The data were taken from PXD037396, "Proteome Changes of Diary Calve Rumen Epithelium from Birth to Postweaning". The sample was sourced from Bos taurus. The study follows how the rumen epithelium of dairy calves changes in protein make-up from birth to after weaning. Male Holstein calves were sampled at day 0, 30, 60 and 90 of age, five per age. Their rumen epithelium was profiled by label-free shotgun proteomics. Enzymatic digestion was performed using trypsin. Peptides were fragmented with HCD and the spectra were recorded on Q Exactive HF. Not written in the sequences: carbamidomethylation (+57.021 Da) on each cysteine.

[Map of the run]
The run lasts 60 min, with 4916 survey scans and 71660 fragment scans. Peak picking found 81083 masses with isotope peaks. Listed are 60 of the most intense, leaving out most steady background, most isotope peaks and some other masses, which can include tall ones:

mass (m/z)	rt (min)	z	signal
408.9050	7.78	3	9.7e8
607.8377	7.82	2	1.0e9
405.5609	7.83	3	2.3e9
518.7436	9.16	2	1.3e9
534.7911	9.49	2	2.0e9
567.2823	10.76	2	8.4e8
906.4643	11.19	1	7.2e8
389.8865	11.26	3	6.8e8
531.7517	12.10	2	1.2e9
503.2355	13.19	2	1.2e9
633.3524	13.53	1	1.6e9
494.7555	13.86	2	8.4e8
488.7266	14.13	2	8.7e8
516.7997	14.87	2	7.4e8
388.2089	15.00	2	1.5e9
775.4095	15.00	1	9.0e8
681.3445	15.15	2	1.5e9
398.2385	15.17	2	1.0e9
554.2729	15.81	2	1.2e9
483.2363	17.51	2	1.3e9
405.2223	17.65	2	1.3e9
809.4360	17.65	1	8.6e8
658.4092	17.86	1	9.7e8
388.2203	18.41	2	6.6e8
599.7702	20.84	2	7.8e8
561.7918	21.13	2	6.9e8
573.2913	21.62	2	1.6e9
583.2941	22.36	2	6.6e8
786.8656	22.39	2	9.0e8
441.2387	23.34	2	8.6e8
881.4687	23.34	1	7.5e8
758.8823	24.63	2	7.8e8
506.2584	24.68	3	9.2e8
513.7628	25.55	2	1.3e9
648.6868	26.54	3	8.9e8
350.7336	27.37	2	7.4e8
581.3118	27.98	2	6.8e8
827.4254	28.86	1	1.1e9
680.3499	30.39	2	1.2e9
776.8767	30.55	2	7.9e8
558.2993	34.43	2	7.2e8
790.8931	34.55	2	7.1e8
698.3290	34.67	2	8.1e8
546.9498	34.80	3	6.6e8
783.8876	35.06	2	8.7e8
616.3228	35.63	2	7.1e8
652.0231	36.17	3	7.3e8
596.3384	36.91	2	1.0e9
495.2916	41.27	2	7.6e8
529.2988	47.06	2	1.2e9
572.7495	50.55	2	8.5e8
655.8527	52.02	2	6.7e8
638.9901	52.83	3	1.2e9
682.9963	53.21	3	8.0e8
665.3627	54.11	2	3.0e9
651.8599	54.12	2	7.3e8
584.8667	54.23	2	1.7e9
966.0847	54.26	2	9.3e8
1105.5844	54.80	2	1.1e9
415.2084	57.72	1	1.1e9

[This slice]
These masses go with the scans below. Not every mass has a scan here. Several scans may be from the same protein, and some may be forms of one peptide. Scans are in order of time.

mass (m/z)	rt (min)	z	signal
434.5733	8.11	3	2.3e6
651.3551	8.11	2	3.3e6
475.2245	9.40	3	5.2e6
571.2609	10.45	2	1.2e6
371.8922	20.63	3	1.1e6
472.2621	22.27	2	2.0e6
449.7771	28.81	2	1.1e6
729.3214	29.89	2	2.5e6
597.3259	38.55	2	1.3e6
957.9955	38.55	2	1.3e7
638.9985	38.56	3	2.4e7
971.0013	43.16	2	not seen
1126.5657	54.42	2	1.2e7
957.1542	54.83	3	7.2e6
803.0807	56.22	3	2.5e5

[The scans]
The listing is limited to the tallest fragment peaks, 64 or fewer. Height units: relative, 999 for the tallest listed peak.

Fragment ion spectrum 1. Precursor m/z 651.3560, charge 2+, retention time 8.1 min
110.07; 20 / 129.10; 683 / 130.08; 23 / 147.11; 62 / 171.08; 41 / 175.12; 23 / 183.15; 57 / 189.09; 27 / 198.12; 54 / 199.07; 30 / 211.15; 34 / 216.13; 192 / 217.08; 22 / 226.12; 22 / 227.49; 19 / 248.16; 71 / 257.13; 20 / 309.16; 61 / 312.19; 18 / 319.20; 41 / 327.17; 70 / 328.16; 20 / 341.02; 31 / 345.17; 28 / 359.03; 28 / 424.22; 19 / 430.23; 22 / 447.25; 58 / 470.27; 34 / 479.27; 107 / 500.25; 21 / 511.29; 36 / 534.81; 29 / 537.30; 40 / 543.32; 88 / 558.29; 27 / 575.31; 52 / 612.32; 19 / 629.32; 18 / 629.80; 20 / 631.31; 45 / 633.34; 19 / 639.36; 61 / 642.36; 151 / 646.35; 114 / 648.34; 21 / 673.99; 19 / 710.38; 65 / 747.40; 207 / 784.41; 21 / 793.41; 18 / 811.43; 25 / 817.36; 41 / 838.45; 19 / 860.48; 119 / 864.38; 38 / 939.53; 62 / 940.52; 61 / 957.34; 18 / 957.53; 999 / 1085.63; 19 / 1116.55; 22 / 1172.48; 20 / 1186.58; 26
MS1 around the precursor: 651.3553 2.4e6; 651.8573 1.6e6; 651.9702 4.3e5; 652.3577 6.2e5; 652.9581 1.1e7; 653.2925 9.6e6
Best hit: ESKPLTAQQATK
Confidence in the match: near certain
From: Fibronectin (FN1, P07589)
Identified fragments:
957.53,y9
129.10,y1-H2O
747.40,y7
216.13,SK internal
642.36,p-H2O(2+)
860.48,y8
646.35,y6
479.27,y9(2+)
543.32,y10(2+)
248.16,y2
327.17,b3-H2O
710.38,b7-NH3
939.53,y9-H2O
147.11,y1
447.25,y4
183.15,PL-CO internal
198.12,SK-H2O internal
575.31,y5
319.20,y3
537.30,b5-H2O
511.29,PLTAQ internal
211.15,PL internal
470.27,y9-H2O(2+)
199.07,b2-H2O
534.81,y10-NH3(2+)
345.17,b3
189.09,a2
558.29,y5-NH3
130.08,y1-NH3
430.23,y4-NH3
217.08,b2
257.13,QQ internal
328.16,AQQ internal
1085.63,y10
424.22,b4-H2O
629.32,y6-NH3
312.19,PLT internal

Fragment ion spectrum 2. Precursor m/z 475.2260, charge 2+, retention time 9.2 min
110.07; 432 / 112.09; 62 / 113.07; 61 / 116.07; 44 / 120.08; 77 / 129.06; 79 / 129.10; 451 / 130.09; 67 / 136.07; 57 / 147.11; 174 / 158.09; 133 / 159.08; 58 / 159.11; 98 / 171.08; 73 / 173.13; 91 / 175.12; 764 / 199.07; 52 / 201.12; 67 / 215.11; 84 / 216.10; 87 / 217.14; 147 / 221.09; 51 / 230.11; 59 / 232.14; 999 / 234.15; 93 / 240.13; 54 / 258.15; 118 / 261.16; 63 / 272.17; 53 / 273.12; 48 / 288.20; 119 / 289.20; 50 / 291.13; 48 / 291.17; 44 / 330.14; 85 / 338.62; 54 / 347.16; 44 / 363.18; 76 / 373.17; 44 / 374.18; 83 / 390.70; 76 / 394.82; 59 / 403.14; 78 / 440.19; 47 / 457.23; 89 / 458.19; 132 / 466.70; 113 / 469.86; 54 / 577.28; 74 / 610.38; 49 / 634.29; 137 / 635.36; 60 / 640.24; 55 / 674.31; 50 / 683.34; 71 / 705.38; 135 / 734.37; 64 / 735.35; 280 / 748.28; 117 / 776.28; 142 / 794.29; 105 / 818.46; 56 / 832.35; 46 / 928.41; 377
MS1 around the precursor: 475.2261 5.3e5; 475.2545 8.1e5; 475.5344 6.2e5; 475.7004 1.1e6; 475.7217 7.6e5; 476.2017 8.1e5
Best hit: unknown

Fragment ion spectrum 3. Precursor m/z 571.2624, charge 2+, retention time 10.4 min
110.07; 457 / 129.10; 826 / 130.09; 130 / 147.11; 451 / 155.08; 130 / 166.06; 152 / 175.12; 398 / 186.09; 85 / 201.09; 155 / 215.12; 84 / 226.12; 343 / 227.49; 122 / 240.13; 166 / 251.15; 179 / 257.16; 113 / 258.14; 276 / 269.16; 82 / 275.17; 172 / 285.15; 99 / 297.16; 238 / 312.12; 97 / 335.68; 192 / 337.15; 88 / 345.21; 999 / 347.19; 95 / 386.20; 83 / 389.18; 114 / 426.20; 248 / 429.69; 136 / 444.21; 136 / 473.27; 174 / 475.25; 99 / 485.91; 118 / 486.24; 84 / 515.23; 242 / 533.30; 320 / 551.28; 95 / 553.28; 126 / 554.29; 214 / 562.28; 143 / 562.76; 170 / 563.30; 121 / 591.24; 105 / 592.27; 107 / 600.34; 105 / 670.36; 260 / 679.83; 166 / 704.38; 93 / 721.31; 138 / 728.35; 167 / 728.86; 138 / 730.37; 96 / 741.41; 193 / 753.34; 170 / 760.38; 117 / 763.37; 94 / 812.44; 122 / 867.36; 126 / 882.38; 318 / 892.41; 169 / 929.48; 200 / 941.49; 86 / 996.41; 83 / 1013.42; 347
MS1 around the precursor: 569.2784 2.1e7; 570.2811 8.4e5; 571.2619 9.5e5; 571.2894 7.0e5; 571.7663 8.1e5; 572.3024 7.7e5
Best hit: KMESDFEQK
Confidence in the match: near certain
From: Diaphanous related formin 1 (DIAPH1, A0ABI0NVG4)
Identified fragments:
129.10,y1-H2O
147.11,y1
1013.42,y8
882.38,y7
258.14,y2-NH3
275.17,y2
753.34,y6
130.09,y1-NH3
867.36,b7
389.18,b3
257.16,y2-H2O
591.24,b5
551.28,y4
996.41,y8-NH3
386.20,y3-H2O

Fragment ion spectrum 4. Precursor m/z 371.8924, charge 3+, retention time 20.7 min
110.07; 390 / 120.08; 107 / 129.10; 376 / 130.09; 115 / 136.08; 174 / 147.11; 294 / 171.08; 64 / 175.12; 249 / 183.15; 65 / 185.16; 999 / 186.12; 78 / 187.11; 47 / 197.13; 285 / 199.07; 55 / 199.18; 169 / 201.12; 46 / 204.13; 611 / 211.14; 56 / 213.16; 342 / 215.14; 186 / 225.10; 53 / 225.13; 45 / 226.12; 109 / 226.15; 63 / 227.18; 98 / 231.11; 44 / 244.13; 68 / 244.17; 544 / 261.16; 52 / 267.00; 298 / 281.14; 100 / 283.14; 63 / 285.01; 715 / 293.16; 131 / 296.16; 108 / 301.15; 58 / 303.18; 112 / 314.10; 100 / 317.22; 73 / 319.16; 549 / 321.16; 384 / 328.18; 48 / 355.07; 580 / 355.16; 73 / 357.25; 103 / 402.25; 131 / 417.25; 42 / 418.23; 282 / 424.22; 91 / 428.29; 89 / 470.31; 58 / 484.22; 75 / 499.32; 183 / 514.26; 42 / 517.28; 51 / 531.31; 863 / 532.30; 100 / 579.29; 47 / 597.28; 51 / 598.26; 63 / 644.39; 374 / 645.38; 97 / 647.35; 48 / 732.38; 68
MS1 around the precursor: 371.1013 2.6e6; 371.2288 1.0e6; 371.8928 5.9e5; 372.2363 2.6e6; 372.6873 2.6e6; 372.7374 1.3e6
Best hit: LDKELLVQR
Confidence in the match: very likely
From: Cingulin (CGN, F1MYN2)
Identified fragments:
175.12,y1
402.25,y3
303.18,y2
201.12,a2

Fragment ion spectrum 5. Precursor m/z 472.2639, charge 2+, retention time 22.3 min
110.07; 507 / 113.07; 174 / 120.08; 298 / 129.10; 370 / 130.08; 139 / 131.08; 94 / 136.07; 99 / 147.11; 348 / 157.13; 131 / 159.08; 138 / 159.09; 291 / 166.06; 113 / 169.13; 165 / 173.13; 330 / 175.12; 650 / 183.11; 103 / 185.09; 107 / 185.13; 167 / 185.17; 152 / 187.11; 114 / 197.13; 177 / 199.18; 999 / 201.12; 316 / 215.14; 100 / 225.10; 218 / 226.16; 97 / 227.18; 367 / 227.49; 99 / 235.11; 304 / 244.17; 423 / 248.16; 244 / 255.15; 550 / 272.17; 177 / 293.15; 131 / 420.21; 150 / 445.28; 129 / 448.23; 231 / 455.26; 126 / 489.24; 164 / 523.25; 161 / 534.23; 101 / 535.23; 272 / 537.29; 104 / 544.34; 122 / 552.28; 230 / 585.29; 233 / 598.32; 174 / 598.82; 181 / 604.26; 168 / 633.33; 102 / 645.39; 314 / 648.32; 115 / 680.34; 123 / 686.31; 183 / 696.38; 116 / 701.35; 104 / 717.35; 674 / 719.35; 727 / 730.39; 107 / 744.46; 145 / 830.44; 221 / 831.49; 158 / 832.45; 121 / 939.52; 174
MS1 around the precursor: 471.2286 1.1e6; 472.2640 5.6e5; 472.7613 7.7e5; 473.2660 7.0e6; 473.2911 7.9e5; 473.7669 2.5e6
Best hit: LLLDQGER
Confidence in the match: near certain
From: Cingulin (CGN, F1MYN2)
Identified fragments:
199.18,a2
717.35,y6
175.12,y1
227.18,b2
830.44,y7
604.26,y5
489.24,y4
Likely interfering peptide: LSVTVVQAK, 2+, precursor 472.79. Ions: y1 147.11, b2 201.12, y4 445.28, y5 544.34, y6 645.39, y7 744.46, y8 831.49

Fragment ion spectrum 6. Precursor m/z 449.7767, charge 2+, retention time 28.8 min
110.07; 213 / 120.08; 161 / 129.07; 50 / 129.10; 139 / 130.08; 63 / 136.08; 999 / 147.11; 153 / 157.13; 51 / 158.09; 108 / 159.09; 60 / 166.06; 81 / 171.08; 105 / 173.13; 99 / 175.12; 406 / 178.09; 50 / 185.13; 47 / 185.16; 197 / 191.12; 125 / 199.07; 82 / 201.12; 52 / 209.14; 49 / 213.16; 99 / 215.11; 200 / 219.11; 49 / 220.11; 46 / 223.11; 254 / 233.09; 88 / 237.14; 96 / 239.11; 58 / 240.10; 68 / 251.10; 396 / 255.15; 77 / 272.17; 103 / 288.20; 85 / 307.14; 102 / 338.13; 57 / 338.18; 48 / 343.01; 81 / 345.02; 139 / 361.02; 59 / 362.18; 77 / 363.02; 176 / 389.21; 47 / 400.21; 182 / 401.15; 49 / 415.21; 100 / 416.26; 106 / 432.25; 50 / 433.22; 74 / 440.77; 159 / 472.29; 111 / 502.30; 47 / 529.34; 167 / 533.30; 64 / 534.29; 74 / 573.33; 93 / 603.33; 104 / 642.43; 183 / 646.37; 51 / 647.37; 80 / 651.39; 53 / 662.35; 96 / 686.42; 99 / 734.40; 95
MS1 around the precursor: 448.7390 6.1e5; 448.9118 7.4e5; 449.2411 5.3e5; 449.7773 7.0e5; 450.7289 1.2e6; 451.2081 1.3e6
Best hit: QQLLQLR
Confidence in the match: near certain
From: Cingulin (CGN, F1MYN2)
Identified fragments:
175.12,y1
642.43,y5
529.34,y4
440.77,p-H2O(2+)
158.09,y1-NH3
416.26,y3
288.20,y2
240.10,b2-NH3
239.11,b2-H2O

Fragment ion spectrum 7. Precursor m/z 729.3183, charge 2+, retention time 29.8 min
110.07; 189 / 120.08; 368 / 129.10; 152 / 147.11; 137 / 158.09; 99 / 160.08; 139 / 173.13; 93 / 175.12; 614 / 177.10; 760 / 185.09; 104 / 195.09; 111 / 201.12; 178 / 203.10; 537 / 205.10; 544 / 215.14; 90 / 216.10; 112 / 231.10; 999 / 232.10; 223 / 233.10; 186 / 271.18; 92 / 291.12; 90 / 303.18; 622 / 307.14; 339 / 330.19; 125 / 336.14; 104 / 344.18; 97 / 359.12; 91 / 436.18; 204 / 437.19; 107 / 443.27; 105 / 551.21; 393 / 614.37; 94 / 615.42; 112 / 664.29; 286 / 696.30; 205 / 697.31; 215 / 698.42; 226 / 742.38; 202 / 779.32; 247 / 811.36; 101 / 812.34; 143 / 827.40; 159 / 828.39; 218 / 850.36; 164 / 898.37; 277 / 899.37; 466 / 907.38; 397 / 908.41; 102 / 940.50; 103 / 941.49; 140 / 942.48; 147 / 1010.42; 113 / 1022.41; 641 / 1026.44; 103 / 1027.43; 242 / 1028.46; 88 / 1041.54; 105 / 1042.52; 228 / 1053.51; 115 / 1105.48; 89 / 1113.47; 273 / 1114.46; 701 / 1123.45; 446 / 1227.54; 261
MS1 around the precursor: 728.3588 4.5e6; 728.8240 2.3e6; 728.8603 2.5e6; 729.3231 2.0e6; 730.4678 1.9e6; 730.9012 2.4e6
Best hit: TELSQ(deam)SDMFDQR
Confidence in the match: very likely
Not ruled out: TELSQSDMFDQR via the M+1 peak, long shot
From: Eukaryotic peptide chain release factor subunit 1 (ETF1, Q0VCX5)
Identified fragments (first sequence):
231.10,b2
1114.46,y9
1022.41,b9-H2O
303.18,y2
175.12,y1
203.10,a2
120.08,immonium F
898.37,y7
1227.54,y10
1027.43,y8
696.30,y5
158.09,y1-NH3
344.18,b3

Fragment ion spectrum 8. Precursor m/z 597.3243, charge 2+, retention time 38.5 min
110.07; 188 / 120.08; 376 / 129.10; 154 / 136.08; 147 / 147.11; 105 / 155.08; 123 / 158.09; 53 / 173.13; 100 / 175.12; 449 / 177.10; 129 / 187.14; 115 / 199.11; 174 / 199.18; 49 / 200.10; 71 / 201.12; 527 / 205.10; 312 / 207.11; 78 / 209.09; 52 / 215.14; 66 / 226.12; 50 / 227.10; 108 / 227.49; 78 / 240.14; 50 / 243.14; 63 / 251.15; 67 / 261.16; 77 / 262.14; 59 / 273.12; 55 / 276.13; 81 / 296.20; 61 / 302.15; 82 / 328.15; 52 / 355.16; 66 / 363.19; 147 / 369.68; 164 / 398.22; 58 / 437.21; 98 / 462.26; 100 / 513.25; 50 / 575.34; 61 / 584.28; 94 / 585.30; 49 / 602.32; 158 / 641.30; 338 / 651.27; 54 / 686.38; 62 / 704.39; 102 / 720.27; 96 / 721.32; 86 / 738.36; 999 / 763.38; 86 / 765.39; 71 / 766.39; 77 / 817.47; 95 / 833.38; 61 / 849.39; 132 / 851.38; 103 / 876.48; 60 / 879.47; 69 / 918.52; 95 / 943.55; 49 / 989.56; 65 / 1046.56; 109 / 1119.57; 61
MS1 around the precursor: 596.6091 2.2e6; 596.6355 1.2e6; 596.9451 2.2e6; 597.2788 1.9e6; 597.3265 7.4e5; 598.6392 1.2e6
Best hit: FGATLEIVTDK
Confidence in the match: near certain
From: Eukaryotic peptide chain release factor subunit 1 (ETF1, Q0VCX5)
Identified fragments:
120.08,immonium F
205.10,b2
129.10,y1-H2O
363.19,y3
177.10,a2
1046.56,y10
147.11,y1
704.39,y6
462.26,y4
918.52,y8
817.47,y7
276.13,b3
989.56,y9
686.38,y6-H2O
575.34,y5
262.14,y2

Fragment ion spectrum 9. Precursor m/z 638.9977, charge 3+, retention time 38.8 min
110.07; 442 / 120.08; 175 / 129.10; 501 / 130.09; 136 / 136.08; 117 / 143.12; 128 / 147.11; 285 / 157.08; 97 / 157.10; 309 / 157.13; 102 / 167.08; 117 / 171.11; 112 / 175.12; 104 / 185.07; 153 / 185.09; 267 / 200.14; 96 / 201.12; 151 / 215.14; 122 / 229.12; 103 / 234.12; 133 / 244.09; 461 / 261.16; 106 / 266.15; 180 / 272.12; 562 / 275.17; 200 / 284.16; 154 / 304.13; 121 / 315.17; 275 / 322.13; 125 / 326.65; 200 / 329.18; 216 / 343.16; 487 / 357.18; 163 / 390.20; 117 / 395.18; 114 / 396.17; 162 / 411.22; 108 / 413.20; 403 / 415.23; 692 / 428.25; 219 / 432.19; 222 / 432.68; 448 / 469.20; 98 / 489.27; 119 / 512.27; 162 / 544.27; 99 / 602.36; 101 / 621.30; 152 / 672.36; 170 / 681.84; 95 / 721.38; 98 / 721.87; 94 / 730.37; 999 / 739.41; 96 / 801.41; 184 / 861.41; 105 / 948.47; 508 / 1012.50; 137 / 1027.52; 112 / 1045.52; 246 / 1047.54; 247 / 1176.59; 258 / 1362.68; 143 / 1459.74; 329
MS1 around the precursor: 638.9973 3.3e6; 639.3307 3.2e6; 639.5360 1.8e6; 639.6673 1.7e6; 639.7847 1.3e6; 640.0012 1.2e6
Best hit: VGDAIPSVEVFEKEPGNK
Confidence in the match: near certain
From: Peroxiredoxin-5, mitochondrial (PRDX5, Q9BGI1)
Identified fragments:
730.37,y13(2+)
415.23,y4
272.12,b3
948.47,y8
129.10,a2
343.16,b4
244.09,GDA internal
413.20,PSVE internal
1459.74,y13
157.10,b2
147.11,y1
315.17,a4
185.09,PS internal
1176.59,y10
1047.54,y9
801.41,y7
266.15,PSV-H2O internal
120.08,immonium F
672.36,y6
357.18,GDAI internal
512.27,PSVEV internal
284.16,PSV internal
201.12,VE-CO internal
1362.68,y12
130.09,y1-NH3
167.08,PS-H2O internal
261.16,y2
229.12,VE internal
544.27,y5
721.38,b8-H2O
739.41,b8
681.84,y12(2+)
721.87,y13-NH3(2+)
Likely interfering peptide: QFHFHWGITDDCGSEHLVDGAK, 4+, precursor 639.79. Ions: y3 275.17, y4 390.20, y5 489.27, y10 1012.50

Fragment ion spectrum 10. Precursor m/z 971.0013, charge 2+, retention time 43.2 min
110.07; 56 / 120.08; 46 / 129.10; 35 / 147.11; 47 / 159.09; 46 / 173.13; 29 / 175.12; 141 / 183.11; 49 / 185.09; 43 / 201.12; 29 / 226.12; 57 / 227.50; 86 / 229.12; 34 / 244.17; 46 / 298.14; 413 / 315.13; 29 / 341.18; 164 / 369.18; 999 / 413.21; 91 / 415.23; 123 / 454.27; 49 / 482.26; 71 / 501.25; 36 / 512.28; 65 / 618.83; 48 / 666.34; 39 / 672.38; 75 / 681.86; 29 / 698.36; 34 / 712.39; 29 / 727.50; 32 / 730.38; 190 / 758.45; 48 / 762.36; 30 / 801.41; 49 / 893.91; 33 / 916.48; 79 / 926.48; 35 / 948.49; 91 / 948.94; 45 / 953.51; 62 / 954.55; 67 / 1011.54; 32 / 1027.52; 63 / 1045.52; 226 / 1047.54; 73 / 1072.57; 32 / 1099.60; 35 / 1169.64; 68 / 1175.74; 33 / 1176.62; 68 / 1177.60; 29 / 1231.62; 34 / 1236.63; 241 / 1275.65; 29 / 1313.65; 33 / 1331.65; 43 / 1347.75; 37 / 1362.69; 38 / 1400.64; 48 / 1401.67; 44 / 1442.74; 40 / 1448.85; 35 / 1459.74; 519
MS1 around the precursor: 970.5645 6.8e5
Compared with scan 9, this peptide measures about 26.02 Da heavier. Recurring here: that scan's y6, y7, y8, y9, y12, y12(2+), y13 and y13(2+). Shifted by that mass: scan 9's b2 to 183.11, b3 to 298.14, b4 to 369.18.
Best hit: (+26)-VGDAIPSVEVFEKEPGNK
Confidence in the match: very likely
From: Peroxiredoxin-5, mitochondrial (PRDX5, Q9BGI1)
Identified fragments:
369.18,b4
1459.74,y13
298.14,b3
730.38,y13(2+)
341.18,a4
415.23,y4
948.49,y8
672.38,y6
1047.54,y9
482.26,b5
801.41,y7
454.27,a5
183.11,b2
147.11,y1
120.08,immonium F
185.09,PS internal
1442.74,y13-NH3
666.34,b7
1362.69,y12
129.10,y1-H2O
1275.65,y11
681.86,y12(2+)

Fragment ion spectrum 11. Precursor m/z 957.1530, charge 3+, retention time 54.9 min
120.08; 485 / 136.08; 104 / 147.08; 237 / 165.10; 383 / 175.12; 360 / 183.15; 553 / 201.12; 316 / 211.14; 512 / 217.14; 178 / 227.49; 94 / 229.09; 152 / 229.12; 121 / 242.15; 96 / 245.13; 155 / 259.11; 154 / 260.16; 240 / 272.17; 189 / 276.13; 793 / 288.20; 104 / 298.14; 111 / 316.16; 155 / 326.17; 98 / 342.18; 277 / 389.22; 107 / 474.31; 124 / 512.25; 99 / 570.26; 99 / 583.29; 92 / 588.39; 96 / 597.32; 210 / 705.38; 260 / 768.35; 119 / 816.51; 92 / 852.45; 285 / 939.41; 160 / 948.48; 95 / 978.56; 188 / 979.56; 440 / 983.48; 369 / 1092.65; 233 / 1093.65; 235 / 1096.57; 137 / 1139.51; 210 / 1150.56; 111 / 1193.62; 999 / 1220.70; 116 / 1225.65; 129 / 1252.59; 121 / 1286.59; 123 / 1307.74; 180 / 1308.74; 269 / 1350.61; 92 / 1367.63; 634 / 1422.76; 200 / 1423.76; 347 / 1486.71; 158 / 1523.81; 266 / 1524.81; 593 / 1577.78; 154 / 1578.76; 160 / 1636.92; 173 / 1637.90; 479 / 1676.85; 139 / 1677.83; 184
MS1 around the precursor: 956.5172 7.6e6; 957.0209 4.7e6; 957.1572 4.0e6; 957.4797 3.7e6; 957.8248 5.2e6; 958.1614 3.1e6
Best hit: DISILQCHGDLDPLVPLMFGSLTAEK
Confidence in the match: very likely
From: Acyl-protein thioesterase 1 (LYPLA1, Q3MHR0)
Identified fragments:
1193.62,y11
1367.63,b12
120.08,immonium F
983.48,y9
201.12,a2
852.45,y8
705.38,y7
1139.51,b10
597.32,y11(2+)
316.16,y6-NH3(2+)
1577.78,b14
1676.85,b15
1096.57,y10
229.12,b2
1252.59,b11
298.14,b3-H2O
570.26,b10(2+)
326.17,LDP internal
1350.61,b12-NH3

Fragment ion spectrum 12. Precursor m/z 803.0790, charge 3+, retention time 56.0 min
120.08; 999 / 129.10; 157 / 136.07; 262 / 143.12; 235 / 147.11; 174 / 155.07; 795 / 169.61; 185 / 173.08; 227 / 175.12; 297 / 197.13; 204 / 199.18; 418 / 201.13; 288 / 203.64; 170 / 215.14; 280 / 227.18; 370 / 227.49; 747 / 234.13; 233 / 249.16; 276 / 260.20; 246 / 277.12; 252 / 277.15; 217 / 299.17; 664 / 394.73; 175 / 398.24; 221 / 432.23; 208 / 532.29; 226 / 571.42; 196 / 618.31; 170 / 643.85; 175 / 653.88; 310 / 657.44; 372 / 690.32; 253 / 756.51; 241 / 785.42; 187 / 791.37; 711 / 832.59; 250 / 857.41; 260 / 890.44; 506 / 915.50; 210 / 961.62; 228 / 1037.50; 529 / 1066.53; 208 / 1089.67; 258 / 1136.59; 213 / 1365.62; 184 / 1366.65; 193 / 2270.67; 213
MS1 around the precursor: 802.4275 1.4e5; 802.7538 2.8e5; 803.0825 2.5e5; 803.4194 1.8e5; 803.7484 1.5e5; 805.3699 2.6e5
Best hit: GIQVVACLTVNDVFVTEEWAR via the M+1 peak
Confidence in the match: very likely
Not ruled out: GIQVVACLTVN(deam)DVFVTEEWAR, long shot
From: Peroxiredoxin-5, mitochondrial (PRDX5, Q9BGI1)
Identified fragments (first sequence):
120.08,immonium F
791.37,y6
299.17,b3
1037.50,y8
890.44,y7
175.12,y1
690.32,y5
143.12,a2
398.24,b4
1136.59,y9
432.23,y3

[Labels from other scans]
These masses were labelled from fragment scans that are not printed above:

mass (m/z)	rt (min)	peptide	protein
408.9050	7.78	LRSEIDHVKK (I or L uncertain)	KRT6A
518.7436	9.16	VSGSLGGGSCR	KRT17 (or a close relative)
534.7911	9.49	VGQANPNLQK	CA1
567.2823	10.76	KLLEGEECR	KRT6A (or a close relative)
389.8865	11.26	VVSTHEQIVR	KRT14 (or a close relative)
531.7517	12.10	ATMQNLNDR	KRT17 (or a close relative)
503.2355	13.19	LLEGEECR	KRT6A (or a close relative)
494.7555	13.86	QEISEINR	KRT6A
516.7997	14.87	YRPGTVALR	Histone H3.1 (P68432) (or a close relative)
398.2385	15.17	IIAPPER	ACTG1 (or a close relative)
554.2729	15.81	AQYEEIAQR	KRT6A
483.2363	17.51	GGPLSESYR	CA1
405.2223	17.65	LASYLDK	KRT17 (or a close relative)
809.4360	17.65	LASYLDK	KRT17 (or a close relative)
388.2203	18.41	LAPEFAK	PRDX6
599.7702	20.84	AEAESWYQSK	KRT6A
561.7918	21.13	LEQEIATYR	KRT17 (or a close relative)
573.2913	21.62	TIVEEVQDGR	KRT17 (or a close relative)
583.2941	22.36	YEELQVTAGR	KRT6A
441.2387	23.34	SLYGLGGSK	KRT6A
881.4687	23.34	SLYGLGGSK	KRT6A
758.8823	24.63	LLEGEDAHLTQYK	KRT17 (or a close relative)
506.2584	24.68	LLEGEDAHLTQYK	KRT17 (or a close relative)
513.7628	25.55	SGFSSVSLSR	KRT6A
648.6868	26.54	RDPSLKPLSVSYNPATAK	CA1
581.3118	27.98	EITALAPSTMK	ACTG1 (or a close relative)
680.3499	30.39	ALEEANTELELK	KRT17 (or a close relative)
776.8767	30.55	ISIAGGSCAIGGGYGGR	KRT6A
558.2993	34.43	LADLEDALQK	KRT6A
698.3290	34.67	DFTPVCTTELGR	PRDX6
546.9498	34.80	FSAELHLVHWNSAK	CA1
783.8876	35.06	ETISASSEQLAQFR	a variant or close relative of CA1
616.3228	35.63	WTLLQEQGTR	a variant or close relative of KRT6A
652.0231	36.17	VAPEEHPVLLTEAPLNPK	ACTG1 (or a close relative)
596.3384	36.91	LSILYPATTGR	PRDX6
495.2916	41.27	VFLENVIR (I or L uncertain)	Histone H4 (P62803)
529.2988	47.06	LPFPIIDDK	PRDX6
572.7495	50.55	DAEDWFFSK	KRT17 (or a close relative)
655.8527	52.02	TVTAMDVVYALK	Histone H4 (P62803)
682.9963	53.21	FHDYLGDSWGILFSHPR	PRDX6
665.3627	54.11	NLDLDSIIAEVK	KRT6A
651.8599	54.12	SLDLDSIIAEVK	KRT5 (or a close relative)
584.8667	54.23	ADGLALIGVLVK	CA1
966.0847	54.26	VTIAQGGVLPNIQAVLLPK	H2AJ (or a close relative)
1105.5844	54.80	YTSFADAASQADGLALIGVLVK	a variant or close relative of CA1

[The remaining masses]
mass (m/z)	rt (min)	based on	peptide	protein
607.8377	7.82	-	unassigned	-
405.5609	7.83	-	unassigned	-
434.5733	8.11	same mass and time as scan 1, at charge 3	ESKPLTAQQATK	FN1
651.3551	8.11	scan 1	ESKPLTAQQATK	FN1
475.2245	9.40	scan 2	unassigned	-
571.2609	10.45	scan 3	KMESDFEQK	DIAPH1
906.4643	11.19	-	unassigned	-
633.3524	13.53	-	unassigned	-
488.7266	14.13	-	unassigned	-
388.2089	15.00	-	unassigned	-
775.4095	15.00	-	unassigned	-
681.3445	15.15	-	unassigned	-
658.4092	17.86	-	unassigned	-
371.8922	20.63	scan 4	LDKELLVQR	CGN
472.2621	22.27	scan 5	LLLDQGER	CGN
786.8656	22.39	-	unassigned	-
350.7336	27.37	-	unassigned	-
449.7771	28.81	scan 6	QQLLQLR	CGN
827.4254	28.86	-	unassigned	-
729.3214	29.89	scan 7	TELSQ(deam)SDMFDQR	ETF1
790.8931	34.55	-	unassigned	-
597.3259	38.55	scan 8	FGATLEIVTDK	ETF1
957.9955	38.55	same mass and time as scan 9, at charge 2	VGDAIPSVEVFEKEPGNK	PRDX5
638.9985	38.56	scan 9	VGDAIPSVEVFEKEPGNK	PRDX5
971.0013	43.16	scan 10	(+26)-VGDAIPSVEVFEKEPGNK	PRDX5
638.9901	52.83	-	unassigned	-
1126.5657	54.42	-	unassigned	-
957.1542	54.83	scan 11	DISILQCHGDLDPLVPLMFGSLTAEK	LYPLA1
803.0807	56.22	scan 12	GIQVVACLTVNDVFVTEEWAR via the M+1 peak	PRDX5
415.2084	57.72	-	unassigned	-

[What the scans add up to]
- Scans 4, 5 and 6: 3 peptides of Cingulin (CGN, F1MYN2). These scans cover residues 438-445, 596-602 and 940-948 of its 1209 residues.
- Scans 7 and 8: 2 peptides of Eukaryotic peptide chain release factor subunit 1 (ETF1, Q0VCX5). These scans cover residues 234-245 and 385-395 of its 437 residues.
- Scans 9, 10 and 12: 2 peptides of Peroxiredoxin-5, mitochondrial (PRDX5, Q9BGI1). These scans cover residues 63-80 and 124-144 of its 219 residues.